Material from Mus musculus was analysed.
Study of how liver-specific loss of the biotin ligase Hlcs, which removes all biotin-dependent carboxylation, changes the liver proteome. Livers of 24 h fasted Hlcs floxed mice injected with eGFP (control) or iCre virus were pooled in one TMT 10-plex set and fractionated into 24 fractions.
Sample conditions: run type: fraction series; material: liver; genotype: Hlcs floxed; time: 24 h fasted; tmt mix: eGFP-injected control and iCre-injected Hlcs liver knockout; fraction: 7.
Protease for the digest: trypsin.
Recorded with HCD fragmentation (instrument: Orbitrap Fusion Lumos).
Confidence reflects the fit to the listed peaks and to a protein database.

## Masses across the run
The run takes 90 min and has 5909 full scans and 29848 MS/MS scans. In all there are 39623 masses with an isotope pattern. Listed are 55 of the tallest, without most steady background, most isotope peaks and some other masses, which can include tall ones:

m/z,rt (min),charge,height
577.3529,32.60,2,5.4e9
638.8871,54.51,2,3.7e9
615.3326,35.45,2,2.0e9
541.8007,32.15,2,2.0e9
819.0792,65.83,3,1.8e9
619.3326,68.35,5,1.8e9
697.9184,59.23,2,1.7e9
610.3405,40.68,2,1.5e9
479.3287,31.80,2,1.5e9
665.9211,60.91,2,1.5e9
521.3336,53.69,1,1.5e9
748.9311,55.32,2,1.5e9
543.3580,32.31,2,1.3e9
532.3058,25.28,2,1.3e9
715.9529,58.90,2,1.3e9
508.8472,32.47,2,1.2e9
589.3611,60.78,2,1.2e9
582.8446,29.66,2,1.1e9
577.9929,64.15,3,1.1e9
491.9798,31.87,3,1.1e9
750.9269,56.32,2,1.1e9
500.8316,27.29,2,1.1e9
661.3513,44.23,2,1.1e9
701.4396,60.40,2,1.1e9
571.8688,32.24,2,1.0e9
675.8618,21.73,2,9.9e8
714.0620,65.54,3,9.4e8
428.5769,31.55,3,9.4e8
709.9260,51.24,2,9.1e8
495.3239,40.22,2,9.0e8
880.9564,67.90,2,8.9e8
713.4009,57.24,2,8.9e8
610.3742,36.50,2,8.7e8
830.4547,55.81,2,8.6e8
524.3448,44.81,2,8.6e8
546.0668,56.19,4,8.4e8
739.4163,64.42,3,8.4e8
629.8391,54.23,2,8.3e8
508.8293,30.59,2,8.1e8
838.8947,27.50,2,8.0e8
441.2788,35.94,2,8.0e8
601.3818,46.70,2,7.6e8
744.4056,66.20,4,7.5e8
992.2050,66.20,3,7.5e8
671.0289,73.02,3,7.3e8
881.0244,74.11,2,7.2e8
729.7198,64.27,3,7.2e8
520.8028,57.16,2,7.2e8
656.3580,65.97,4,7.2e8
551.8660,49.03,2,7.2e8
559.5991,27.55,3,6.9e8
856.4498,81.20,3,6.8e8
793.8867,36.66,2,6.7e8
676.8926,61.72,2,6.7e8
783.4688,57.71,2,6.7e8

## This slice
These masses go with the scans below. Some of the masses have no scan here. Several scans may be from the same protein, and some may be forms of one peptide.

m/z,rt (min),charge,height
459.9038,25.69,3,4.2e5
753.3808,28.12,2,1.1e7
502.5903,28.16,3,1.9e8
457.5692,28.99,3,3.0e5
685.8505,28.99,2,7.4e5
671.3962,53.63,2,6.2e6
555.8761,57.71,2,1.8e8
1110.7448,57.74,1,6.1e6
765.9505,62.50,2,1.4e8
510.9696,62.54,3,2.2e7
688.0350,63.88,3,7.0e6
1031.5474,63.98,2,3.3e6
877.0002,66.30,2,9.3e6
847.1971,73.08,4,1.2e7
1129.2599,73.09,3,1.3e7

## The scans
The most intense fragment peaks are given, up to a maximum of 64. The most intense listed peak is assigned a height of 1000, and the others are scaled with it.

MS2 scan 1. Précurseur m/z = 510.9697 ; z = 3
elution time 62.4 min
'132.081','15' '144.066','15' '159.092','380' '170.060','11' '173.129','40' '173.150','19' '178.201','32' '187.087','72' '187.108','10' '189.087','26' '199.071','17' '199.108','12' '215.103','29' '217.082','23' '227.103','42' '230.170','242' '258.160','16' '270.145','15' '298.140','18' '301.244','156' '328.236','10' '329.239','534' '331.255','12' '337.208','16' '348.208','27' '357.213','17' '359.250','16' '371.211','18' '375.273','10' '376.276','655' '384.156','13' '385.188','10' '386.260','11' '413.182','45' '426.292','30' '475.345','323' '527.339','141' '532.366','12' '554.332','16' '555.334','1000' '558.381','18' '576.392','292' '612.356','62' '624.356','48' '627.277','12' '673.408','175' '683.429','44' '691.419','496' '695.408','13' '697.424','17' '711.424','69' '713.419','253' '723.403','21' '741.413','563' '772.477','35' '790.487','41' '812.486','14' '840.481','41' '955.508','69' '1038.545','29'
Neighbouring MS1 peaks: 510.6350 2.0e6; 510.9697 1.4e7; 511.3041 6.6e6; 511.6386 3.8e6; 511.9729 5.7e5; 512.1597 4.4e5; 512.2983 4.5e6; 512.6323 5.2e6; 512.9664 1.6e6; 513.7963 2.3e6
Fragment ions: 376.276: y1 +K[TMT6plex], 475.345: y2 +V, 576.392: y3 +T, 691.419: y4 +D, 790.487: y5 +V, 329.239: b1 +[TMT6plex]-V, 426.292: b2 +P, 555.334: b3 +E, 741.413: b4 +W, 840.481: b5 +V, 955.508: b6 +D, 359.250: y1-NH3, 558.381: y3-H2O, 673.408: y4-H2O, 337.208: y4-H2O^2+, 772.477: y5-H2O, 723.403: b4-H2O, 1038.545: b7-H2O, 301.244: a1, 527.339: a3, 713.419: a4, 812.486: a5, 187.108: int. VD-CO, 189.087: int. DT-CO, 199.071: int. DT-H2O, 199.108: int. PE-CO, 215.103: int. VD, 217.082: int. DT, 227.103: int. PE, 413.182: int. PEW, 627.277: int. PEWVD, 159.092: Imm-W, 230.170: tag ion
Putative IDs: {"[TMT6plex]-VPEWVDTVK[TMT6plex]": "99%"}
Source protein: Small ribosomal subunit protein eS19 (Rps19, Q9CZX8)

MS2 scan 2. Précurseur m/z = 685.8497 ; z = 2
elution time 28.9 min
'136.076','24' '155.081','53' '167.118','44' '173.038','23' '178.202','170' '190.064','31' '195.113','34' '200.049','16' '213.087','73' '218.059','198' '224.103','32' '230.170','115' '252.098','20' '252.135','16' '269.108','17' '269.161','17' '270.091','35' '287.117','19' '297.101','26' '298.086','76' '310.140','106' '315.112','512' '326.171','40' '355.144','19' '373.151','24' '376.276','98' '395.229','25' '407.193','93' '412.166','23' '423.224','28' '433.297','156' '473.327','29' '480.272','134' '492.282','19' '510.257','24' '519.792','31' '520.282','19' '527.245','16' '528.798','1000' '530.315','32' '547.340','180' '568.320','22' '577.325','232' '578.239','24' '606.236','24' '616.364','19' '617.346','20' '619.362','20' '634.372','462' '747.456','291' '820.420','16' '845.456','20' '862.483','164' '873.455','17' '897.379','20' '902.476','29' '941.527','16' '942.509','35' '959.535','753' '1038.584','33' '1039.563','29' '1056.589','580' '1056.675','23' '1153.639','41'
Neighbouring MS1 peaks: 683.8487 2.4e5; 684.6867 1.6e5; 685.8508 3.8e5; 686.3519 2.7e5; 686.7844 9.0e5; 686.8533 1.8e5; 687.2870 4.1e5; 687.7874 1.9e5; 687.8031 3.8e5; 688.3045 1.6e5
Fragment ions: 376.276: y1 +K[TMT6plex], 433.297: y2 +G, 547.340: y3 +N, 634.372: y4 +S, 747.456: y5 +I, 862.483: y6 +D, 959.535: y7 +P, 480.272: y7^2+, 1056.589: y8 +P, 528.798: y8^2+, 1153.639: y9 +P, 577.325: y9^2+, 218.059: b2 +C[Carbamidomethyl]G, 315.112: b3 +P, 412.166: b4 +P, 530.315: y3-NH3, 616.364: y4-H2O, 617.346: y4-NH3, 845.456: y6-NH3, 941.527: y7-H2O, 942.509: y7-NH3, 1038.584: y8-H2O, 1039.563: y8-NH3, 519.792: y8-H2O^2+, 520.282: y8-NH3^2+, 568.320: y9-H2O^2+, 200.049: b2-H2O, 297.101: b3-H2O, 606.236: b6-H2O, 190.064: a2, 287.117: a3, 155.081: int. GP, 167.118: int. PP-CO, 195.113: int. PP, 213.087: int. PD, 252.135: int. GPP, 310.140: int. PPD, 326.171: int. PDI, 407.193: int. PPPD, 423.224: int. PPDI, 510.257: int. PPDIS, 527.245: int. PDISN, 230.170: tag ion
Putative IDs: {"C[Carbamidomethyl]GPPPDISNGK[TMT6plex]": "99%"}
Source protein: C4b-binding protein (C4bpa, P08607)

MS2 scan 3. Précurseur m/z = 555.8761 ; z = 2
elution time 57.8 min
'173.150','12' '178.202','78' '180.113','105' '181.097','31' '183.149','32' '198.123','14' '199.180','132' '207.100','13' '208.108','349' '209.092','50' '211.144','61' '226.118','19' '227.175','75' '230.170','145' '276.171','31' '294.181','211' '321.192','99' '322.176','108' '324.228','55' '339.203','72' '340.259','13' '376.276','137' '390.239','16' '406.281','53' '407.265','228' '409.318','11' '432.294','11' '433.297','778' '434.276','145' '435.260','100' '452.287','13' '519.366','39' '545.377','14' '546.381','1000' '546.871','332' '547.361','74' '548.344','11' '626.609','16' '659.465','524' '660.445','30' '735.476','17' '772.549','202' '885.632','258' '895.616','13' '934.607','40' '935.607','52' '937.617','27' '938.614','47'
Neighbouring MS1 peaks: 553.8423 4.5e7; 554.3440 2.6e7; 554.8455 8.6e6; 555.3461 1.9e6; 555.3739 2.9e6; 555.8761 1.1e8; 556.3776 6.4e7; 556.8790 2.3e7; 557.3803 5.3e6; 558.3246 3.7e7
Fragment ions: 376.276: y1 +K[TMT6plex], 433.297: y2 +G, 546.381: y3 +I, 659.465: y4 +I, 772.549: y5 +L, 885.632: y6 +L, 226.118: b2 +QP, 339.203: b3 +L, 452.287: b4 +L, 735.476: b7 +IIG, 208.108: b2-H2O, 209.092: b2-NH3, 321.192: b3-H2O, 322.176: b3-NH3, 434.276: b4-H2O, 435.260: b4-NH3, 548.344: b5-NH3, 660.445: b6-H2O, 198.123: a2, 546.871: p-H2O^2+, 547.361: p-NH3^2+, 183.149: int. PL-CO, 199.180: int. LL-CO, 211.144: int. PL, 227.175: int. LL, 324.228: int. PLL, 340.259: int. LLI, 230.170: tag ion
Putative IDs: {"QPLLIIGK[TMT6plex]": "99%"}
Source protein: 2-hydroxyacyl-CoA lyase 1 (Hacl1, Q9QXE0)

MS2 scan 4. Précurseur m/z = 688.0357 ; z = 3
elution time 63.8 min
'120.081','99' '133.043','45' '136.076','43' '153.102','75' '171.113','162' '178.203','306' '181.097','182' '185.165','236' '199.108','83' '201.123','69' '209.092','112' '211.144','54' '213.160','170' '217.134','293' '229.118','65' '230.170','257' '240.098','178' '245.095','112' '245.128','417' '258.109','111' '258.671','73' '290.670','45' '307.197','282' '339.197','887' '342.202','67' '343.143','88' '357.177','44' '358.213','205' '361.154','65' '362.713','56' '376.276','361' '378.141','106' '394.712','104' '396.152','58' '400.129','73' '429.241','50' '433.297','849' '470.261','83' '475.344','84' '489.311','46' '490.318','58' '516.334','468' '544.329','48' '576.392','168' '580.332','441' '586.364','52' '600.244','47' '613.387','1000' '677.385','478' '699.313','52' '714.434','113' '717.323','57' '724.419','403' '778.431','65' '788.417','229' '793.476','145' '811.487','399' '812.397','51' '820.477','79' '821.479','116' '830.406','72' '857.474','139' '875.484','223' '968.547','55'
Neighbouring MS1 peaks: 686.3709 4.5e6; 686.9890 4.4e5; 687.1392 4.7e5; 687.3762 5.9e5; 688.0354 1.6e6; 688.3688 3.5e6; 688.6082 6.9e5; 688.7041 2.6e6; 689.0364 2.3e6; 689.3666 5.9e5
Fragment ions: 376.276: y1 +K[TMT6plex], 433.297: y2 +G, 580.332: y3 +M[Oxidation], 290.670: y3^2+, 677.385: y4 +P, 339.197: y4^2+, 778.431: y5 +T, 875.484: y6 +P, 213.160: b2 +LV, 342.202: b3 +E, 470.261: b4 +Q, 717.323: b6 +C[Carbamidomethyl]S, 830.406: b7 +L, 516.334: y3-CH4SO, 258.671: y3-CH4SO^2+, 613.387: y4-CH4SO, 307.197: y4-CH4SO^2+, 714.434: y5-CH4SO, 811.487: y6-CH4SO, 857.474: y6-H2O, 429.241: y6-H2O^2+, 788.417: y12-NH3^2+, 699.313: b6-H2O, 812.397: b7-H2O, 185.165: a2, 343.143: int. C[Carbamidomethyl]SL-H2O, 357.177: int. VEQ, 358.213: int. LPF, 361.154: int. C[Carbamidomethyl]SL, 120.081: Imm-F, 133.043: Imm-C(cam), 230.170: tag ion
Putative IDs: {"LVEQC[Carbamidomethyl]SLPFLPTPM[Oxidation]GK[TMT6plex]": "99%"}
Source protein: 2-hydroxyacyl-CoA lyase 1 (Hacl1, Q9QXE0)

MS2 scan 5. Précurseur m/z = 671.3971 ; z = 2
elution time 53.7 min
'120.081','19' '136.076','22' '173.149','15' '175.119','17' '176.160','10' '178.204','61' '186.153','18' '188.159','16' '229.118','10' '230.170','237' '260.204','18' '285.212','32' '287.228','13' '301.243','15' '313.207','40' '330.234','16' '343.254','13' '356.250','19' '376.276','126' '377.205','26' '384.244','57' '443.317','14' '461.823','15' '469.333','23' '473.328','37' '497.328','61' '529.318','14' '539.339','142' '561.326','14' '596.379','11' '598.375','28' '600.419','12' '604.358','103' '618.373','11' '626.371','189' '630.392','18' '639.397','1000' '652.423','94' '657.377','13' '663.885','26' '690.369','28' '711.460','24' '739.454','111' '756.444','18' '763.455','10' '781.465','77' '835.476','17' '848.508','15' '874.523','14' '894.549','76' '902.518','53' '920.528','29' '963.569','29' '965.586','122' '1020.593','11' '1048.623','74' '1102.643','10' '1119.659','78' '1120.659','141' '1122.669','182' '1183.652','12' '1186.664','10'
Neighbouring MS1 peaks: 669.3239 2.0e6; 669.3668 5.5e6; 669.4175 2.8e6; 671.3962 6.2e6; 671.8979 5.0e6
Fragment ions: 376.276: y1 +K[TMT6plex], 539.339: y2 +Y, 652.423: y3 +I, 781.465: y4 +E, 894.549: y5 +L, 965.586: y6 +A, 377.205: b1 +[TMT6plex]-M[Oxidation], 561.326: b3 +AL, 690.369: b4 +E, 763.455: y4-H2O, 384.244: b2-CH4SO, 497.328: b3-CH4SO, 626.371: b4-CH4SO, 739.454: b5-CH4SO, 902.518: b6-CH4SO, 639.397: p-CH4SO^2+, 136.076: Imm-Y, 230.170: tag ion
Putative IDs: {"[TMT6plex]-M[Oxidation]ALEIYK[TMT6plex]": "99%"}
Source protein: C4b-binding protein (C4bpa, P08607)

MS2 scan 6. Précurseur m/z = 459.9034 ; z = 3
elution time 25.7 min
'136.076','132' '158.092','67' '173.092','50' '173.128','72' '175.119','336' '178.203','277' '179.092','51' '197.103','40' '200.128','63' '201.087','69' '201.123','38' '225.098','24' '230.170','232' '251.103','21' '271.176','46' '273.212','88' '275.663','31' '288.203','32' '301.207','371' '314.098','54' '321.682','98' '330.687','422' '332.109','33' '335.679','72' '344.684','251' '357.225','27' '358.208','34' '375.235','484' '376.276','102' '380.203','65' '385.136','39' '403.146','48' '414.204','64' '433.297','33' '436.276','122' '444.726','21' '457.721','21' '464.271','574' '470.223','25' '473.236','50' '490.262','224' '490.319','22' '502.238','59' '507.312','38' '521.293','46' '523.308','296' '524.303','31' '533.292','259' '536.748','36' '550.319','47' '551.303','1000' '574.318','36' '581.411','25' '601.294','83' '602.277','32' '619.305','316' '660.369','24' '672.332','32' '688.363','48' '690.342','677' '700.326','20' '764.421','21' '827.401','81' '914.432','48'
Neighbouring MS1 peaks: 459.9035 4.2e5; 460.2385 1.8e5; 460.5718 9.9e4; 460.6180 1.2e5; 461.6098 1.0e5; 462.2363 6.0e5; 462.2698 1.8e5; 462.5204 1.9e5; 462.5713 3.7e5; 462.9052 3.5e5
Fragment ions: 175.119: y1 +R, 288.203: y2 +I, 375.235: y3 +S, 490.262: y4 +D, 619.305: y5 +E, 690.342: y6 +A, 827.401: y7 +H, 414.204: y7^2+, 914.432: y8 +S, 457.721: y8^2+, 301.207: b1 +[TMT6plex]-A, 464.271: b2 +Y, 551.303: b3 +S, 688.363: b4 +H, 344.684: b4^2+, 380.203: b5^2+ +A, 444.726: b6^2+ +E, 502.238: b7^2+ +D, 158.092: y1-NH3, 271.176: y2-NH3, 357.225: y3-H2O, 358.208: y3-NH3, 473.236: y4-NH3, 601.294: y5-H2O, 602.277: y5-NH3, 672.332: y6-H2O, 533.292: b3-H2O, 335.679: b4-H2O^2+, 536.748: b8-H2O^2+, 273.212: a1, 436.276: a2, 523.308: a3, 660.369: a4, 173.092: int. AE-CO, 173.128: int. SI-CO, 197.103: int. SH-CO, 201.087: int. AE, 201.123: int. SI, 225.098: int. SH, 251.103: int. YS, 314.098: int. EDS-H2O, 332.109: int. EDS, 403.146: int. AEDS, 136.076: Imm-Y, 230.170: tag ion
Putative IDs: {"[TMT6plex]-AYSHAEDSIR": "99%"}
Source protein: 2-hydroxyacyl-CoA lyase 1 (Hacl1, Q9QXE0)

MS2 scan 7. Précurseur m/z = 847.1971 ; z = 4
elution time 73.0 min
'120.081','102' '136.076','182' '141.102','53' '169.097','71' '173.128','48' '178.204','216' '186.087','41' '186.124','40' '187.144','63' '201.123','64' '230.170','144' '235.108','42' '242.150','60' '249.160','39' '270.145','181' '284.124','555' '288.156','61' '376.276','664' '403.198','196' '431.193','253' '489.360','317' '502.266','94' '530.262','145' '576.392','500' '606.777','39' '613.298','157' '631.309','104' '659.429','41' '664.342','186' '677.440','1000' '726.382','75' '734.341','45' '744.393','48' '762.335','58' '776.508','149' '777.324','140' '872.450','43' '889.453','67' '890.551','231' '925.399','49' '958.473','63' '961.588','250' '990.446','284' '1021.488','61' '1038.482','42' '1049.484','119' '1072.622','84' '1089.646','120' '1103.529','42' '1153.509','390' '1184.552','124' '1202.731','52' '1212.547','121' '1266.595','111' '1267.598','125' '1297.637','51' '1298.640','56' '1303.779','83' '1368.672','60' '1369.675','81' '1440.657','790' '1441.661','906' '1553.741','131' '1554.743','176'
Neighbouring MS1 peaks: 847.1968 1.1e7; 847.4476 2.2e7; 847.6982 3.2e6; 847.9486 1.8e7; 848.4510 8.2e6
Fragment ions: 376.276: y1 +K[TMT6plex], 489.360: y2 +I, 576.392: y3 +S, 677.440: y4 +T, 776.508: y5 +V, 890.551: y6 +N, 961.588: y7 +A, 1089.646: y8 +Q, 1202.731: y9 +L, 1303.779: y10 +T, 288.156: b3 +SSI, 664.342: b6 +YGR, 889.453: b9 +PGA, 1049.484: b10 +C[Carbamidomethyl], 1212.547: b11 +Y, 606.777: b11^2+, 1440.657: b13 +ID, 1553.741: b14 +I, 659.429: y4-H2O, 1072.622: y8-NH3, 270.145: b3-H2O, 1021.488: a10, 1184.552: a11, 141.102: int. PA-CO, 169.097: int. PA, 173.128: int. SI-CO, 186.087: int. AN, 201.123: int. SI, 242.150: int. LQ, 284.124: int. PAD, 431.193: int. PADF, 530.262: int. PADFV, 631.309: int. PADFVT, 120.081: Imm-F, 136.076: Imm-Y, 230.170: tag ion, 1441.661: b13 iso1, 1554.743: b14 iso1
Putative IDs: {"SSIYGRPGAC[Carbamidomethyl]YIDIPADFVTLQANVTSIK[TMT6plex]": "99%"}
Source protein: 2-hydroxyacyl-CoA lyase 1 (Hacl1, Q9QXE0)

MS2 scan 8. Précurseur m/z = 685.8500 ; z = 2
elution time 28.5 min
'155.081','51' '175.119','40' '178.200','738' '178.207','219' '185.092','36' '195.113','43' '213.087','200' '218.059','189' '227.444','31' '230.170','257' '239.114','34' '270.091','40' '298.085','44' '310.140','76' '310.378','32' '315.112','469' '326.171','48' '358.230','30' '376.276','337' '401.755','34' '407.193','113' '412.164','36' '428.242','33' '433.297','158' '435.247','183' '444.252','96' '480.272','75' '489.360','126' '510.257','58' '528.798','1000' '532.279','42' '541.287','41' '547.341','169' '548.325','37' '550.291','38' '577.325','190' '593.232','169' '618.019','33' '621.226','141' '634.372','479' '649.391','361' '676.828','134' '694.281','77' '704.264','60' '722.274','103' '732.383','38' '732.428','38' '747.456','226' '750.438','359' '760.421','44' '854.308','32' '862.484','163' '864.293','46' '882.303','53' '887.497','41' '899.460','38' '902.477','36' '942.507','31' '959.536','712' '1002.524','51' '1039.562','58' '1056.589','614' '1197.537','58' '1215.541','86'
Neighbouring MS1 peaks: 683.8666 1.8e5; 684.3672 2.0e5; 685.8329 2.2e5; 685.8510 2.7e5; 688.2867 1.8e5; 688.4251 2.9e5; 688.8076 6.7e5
The same precursor as scan 2 and at about the same time. Recurring here: scan 2's y4, y5, y6, y7, y7^2+, y8, y8^2+ and y9^2+.
Fragment ions: 376.276: y1 +K[TMT6plex], 433.297: y2 +G, 547.341: y3 +N, 634.372: y4 +S, 747.456: y5 +I, 862.484: y6 +D, 959.536: y7 +P, 480.272: y7^2+, 1056.589: y8 +P, 528.798: y8^2+, 577.325: y9^2+ +P, 218.059: b2 +C[Carbamidomethyl]G, 315.112: b3 +P, 412.164: b4 +P, 942.507: y7-NH3, 1039.562: y8-NH3, 155.081: int. GP, 185.092: int. PD-CO, 195.113: int. PP, 213.087: int. PD, 310.140: int. PPD, 326.171: int. PDI, 407.193: int. PPPD, 510.257: int. PPDIS, 230.170: tag ion
Putative IDs: {"C[Carbamidomethyl]GPPPDISNGK[TMT6plex]": "99%"}
Source protein: C4b-binding protein (C4bpa, P08607)

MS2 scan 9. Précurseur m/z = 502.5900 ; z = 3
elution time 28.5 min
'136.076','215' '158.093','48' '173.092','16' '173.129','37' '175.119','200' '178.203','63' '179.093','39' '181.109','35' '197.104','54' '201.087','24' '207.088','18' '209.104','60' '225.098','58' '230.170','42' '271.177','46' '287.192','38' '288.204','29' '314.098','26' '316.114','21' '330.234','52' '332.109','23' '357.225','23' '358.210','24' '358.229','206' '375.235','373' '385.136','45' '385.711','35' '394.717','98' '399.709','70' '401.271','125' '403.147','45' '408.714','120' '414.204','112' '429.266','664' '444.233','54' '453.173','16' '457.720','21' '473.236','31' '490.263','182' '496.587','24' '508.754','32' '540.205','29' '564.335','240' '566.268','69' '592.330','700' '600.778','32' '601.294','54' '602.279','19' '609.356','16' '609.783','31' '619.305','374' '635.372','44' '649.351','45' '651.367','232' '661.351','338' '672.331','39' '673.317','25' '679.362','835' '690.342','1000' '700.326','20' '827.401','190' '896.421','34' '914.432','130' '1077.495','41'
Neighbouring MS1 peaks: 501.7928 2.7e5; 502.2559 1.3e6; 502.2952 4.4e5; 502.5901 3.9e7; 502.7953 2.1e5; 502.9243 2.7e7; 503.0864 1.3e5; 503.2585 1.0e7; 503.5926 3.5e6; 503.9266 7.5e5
Relative to scan 6, this peptide measures about 128.06 Da heavier. Recurring here: that scan's y3, y4, y5, y6, y7, y7^2+, y8 and y8^2+. Moved by the same mass, divided by the ion's charge: scan 6's b1 to 429.266 (b3 here), b2 to 592.330 (b4 here), b3 to 679.362 (b5 here), b4^2+ to 408.714 (b6^2+ here), b5^2+ to 444.233 (b7^2+ here).
Fragment ions: 175.119: y1 +R, 288.204: y2 +I, 375.235: y3 +S, 490.263: y4 +D, 619.305: y5 +E, 690.342: y6 +A, 827.401: y7 +H, 414.204: y7^2+, 914.432: y8 +S, 457.720: y8^2+, 1077.495: y9 +Y, 287.192: b1 +[TMT6plex]-G, 358.229: b2 +A, 429.266: b3 +A, 592.330: b4 +Y, 679.362: b5 +S, 408.714: b6^2+ +H, 444.233: b7^2+ +A, 508.754: b8^2+ +E, 566.268: b9^2+ +D, 609.783: b10^2+ +S, 158.093: y1-NH3, 271.177: y2-NH3, 357.225: y3-H2O, 358.210: y3-NH3, 473.236: y4-NH3, 601.294: y5-H2O, 602.279: y5-NH3, 672.331: y6-H2O, 673.317: y6-NH3, 896.421: y8-H2O, 661.351: b5-H2O, 399.709: b6-H2O^2+, 600.778: b10-H2O^2+, 330.234: a2, 401.271: a3, 564.335: a4, 651.367: a5, 496.587: p-H2O^3+, 173.092: int. AE-CO, 181.109: int. HA-CO, 197.104: int. SH-CO, 201.087: int. AE, 207.088: int. SH-H2O, 209.104: int. HA, 225.098: int. SH, 314.098: int. EDS-H2O, 316.114: int. AED, 332.109: int. EDS, 403.147: int. AEDS, 453.173: int. HAED, 136.076: Imm-Y, 230.170: tag ion
Putative IDs: {"[TMT6plex]-GAAYSHAEDSIR": "99%"}
Source protein: 2-hydroxyacyl-CoA lyase 1 (Hacl1, Q9QXE0)

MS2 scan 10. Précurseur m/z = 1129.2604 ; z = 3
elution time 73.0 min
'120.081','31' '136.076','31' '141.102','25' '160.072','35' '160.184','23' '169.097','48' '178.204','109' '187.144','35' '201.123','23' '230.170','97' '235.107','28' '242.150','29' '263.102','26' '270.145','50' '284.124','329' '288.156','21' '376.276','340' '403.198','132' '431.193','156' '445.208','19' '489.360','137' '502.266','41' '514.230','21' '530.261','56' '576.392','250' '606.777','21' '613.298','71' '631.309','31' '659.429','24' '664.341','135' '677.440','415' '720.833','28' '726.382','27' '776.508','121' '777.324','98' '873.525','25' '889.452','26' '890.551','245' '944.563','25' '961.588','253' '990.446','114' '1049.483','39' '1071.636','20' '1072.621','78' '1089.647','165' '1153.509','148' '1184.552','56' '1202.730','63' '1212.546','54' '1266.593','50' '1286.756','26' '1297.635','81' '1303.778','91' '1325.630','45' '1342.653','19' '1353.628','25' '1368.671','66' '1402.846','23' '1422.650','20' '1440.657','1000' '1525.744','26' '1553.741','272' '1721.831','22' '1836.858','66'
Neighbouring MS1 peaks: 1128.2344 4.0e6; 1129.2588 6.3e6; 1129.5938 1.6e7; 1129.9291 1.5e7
The same neutral mass as scan 7, at another charge and at about the same time. Shared peaks include scan 7's y3, y4, y5, y6, y7, y8, y9 and y10.
Fragment ions: 376.276: y1 +K[TMT6plex], 489.360: y2 +I, 576.392: y3 +S, 677.440: y4 +T, 776.508: y5 +V, 890.551: y6 +N, 961.588: y7 +A, 1089.647: y8 +Q, 1202.730: y9 +L, 1303.778: y10 +T, 1402.846: y11 +V, 288.156: b3 +SSI, 664.341: b6 +YGR, 889.452: b9 +PGA, 1049.483: b10 +C[Carbamidomethyl], 1212.546: b11 +Y, 606.777: b11^2+, 1325.630: b12 +I, 1440.657: b13 +D, 720.833: b13^2+, 1553.741: b14 +I, 1721.831: b16 +PA, 1836.858: b17 +D, 659.429: y4-H2O, 873.525: y6-NH3, 944.563: y7-NH3, 1071.636: y8-H2O, 1072.621: y8-NH3, 1286.756: y10-NH3, 270.145: b3-H2O, 1422.650: b13-H2O, 1184.552: a11, 1297.635: a12, 1525.744: a14, 141.102: int. PA-CO, 169.097: int. PA, 201.123: int. SI, 235.107: int. DF-CO, 242.150: int. LQ, 263.102: int. DF, 284.124: int. PAD, 431.193: int. PADF, 530.261: int. PADFV, 631.309: int. PADFVT, 120.081: Imm-F, 136.076: Imm-Y, 230.170: tag ion
Putative IDs: {"SSIYGRPGAC[Carbamidomethyl]YIDIPADFVTLQANVTSIK[TMT6plex]": "99%"}
Source protein: 2-hydroxyacyl-CoA lyase 1 (Hacl1, Q9QXE0)

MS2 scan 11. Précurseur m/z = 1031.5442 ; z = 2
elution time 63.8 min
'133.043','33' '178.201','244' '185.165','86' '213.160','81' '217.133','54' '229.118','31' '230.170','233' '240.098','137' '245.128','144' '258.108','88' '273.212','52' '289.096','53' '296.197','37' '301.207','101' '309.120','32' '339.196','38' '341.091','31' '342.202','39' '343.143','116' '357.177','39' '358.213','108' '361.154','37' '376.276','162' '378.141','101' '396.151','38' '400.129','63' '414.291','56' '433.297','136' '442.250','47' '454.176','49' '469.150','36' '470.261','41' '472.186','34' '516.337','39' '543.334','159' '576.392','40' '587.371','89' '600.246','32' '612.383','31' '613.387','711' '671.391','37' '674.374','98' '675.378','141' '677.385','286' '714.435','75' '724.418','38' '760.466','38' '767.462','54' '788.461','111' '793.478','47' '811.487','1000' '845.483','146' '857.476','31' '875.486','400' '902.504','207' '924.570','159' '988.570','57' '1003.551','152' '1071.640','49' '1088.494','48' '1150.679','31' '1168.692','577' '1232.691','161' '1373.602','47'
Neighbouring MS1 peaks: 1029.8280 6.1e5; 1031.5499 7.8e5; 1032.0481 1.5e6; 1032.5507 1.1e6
The same neutral mass as scan 4, in a different charge state and at about the same time. Recurring here: scan 4's b2, b3, b4, y1, y2, y4 and y6.
Fragment ions: 376.276: y1 +K[TMT6plex], 433.297: y2 +G, 677.385: y4 +PM[Oxidation], 875.486: y6 +PT, 988.570: y7 +L, 1232.691: y9 +PF, 213.160: b2 +LV, 342.202: b3 +E, 470.261: b4 +Q, 516.337: y3-CH4SO, 613.387: y4-CH4SO, 714.435: y5-CH4SO, 811.487: y6-CH4SO, 857.476: y6-H2O, 924.570: y7-CH4SO, 1071.640: y8-CH4SO, 1168.692: y9-CH4SO, 185.165: a2, 133.043: Imm-C(cam), 230.170: tag ion
Putative IDs: {"LVEQC[Carbamidomethyl]SLPFLPTPM[Oxidation]GK[TMT6plex]": "85%", "none of these": "15%"}
Source protein: 2-hydroxyacyl-CoA lyase 1 (Hacl1, Q9QXE0)

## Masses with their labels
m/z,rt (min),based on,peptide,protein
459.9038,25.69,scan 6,[TMT6plex]-AYSHAEDSIR,Hacl1
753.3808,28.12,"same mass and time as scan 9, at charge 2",[TMT6plex]-GAAYSHAEDSIR,Hacl1
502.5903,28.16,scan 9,[TMT6plex]-GAAYSHAEDSIR,Hacl1
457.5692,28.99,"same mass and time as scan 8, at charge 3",C[Carbamidomethyl]GPPPDISNGK[TMT6plex],C4bpa
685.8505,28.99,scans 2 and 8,C[Carbamidomethyl]GPPPDISNGK[TMT6plex],C4bpa
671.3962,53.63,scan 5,[TMT6plex]-M[Oxidation]ALEIYK[TMT6plex],C4bpa
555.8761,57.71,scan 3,QPLLIIGK[TMT6plex],Hacl1
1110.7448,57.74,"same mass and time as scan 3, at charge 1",QPLLIIGK[TMT6plex],Hacl1
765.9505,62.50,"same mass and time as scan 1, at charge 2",[TMT6plex]-VPEWVDTVK[TMT6plex],Rps19
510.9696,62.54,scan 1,[TMT6plex]-VPEWVDTVK[TMT6plex],Rps19
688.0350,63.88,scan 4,LVEQC[Carbamidomethyl]SLPFLPTPM[Oxidation]GK[TMT6plex],Hacl1
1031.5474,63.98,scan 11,LVEQC[Carbamidomethyl]SLPFLPTPM[Oxidation]GK[TMT6plex],Hacl1
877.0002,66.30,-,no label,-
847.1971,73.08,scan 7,SSIYGRPGAC[Carbamidomethyl]YIDIPADFVTLQANVTSIK[TMT6plex],Hacl1
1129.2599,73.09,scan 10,SSIYGRPGAC[Carbamidomethyl]YIDIPADFVTLQANVTSIK[TMT6plex],Hacl1

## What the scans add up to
- Scans 2, 5 and 8: 2 peptides of C4b-binding protein (C4bpa, P08607). These scans cover residues 181-191 and 442-448 of its 469 residues.
- Scans 3, 4, 6, 7, 9, 10 and 11: 5 peptides of 2-hydroxyacyl-CoA lyase 1 (Hacl1, Q9QXE0). These scans cover residues 160-188, 218-237 and 239-254 of its 581 residues.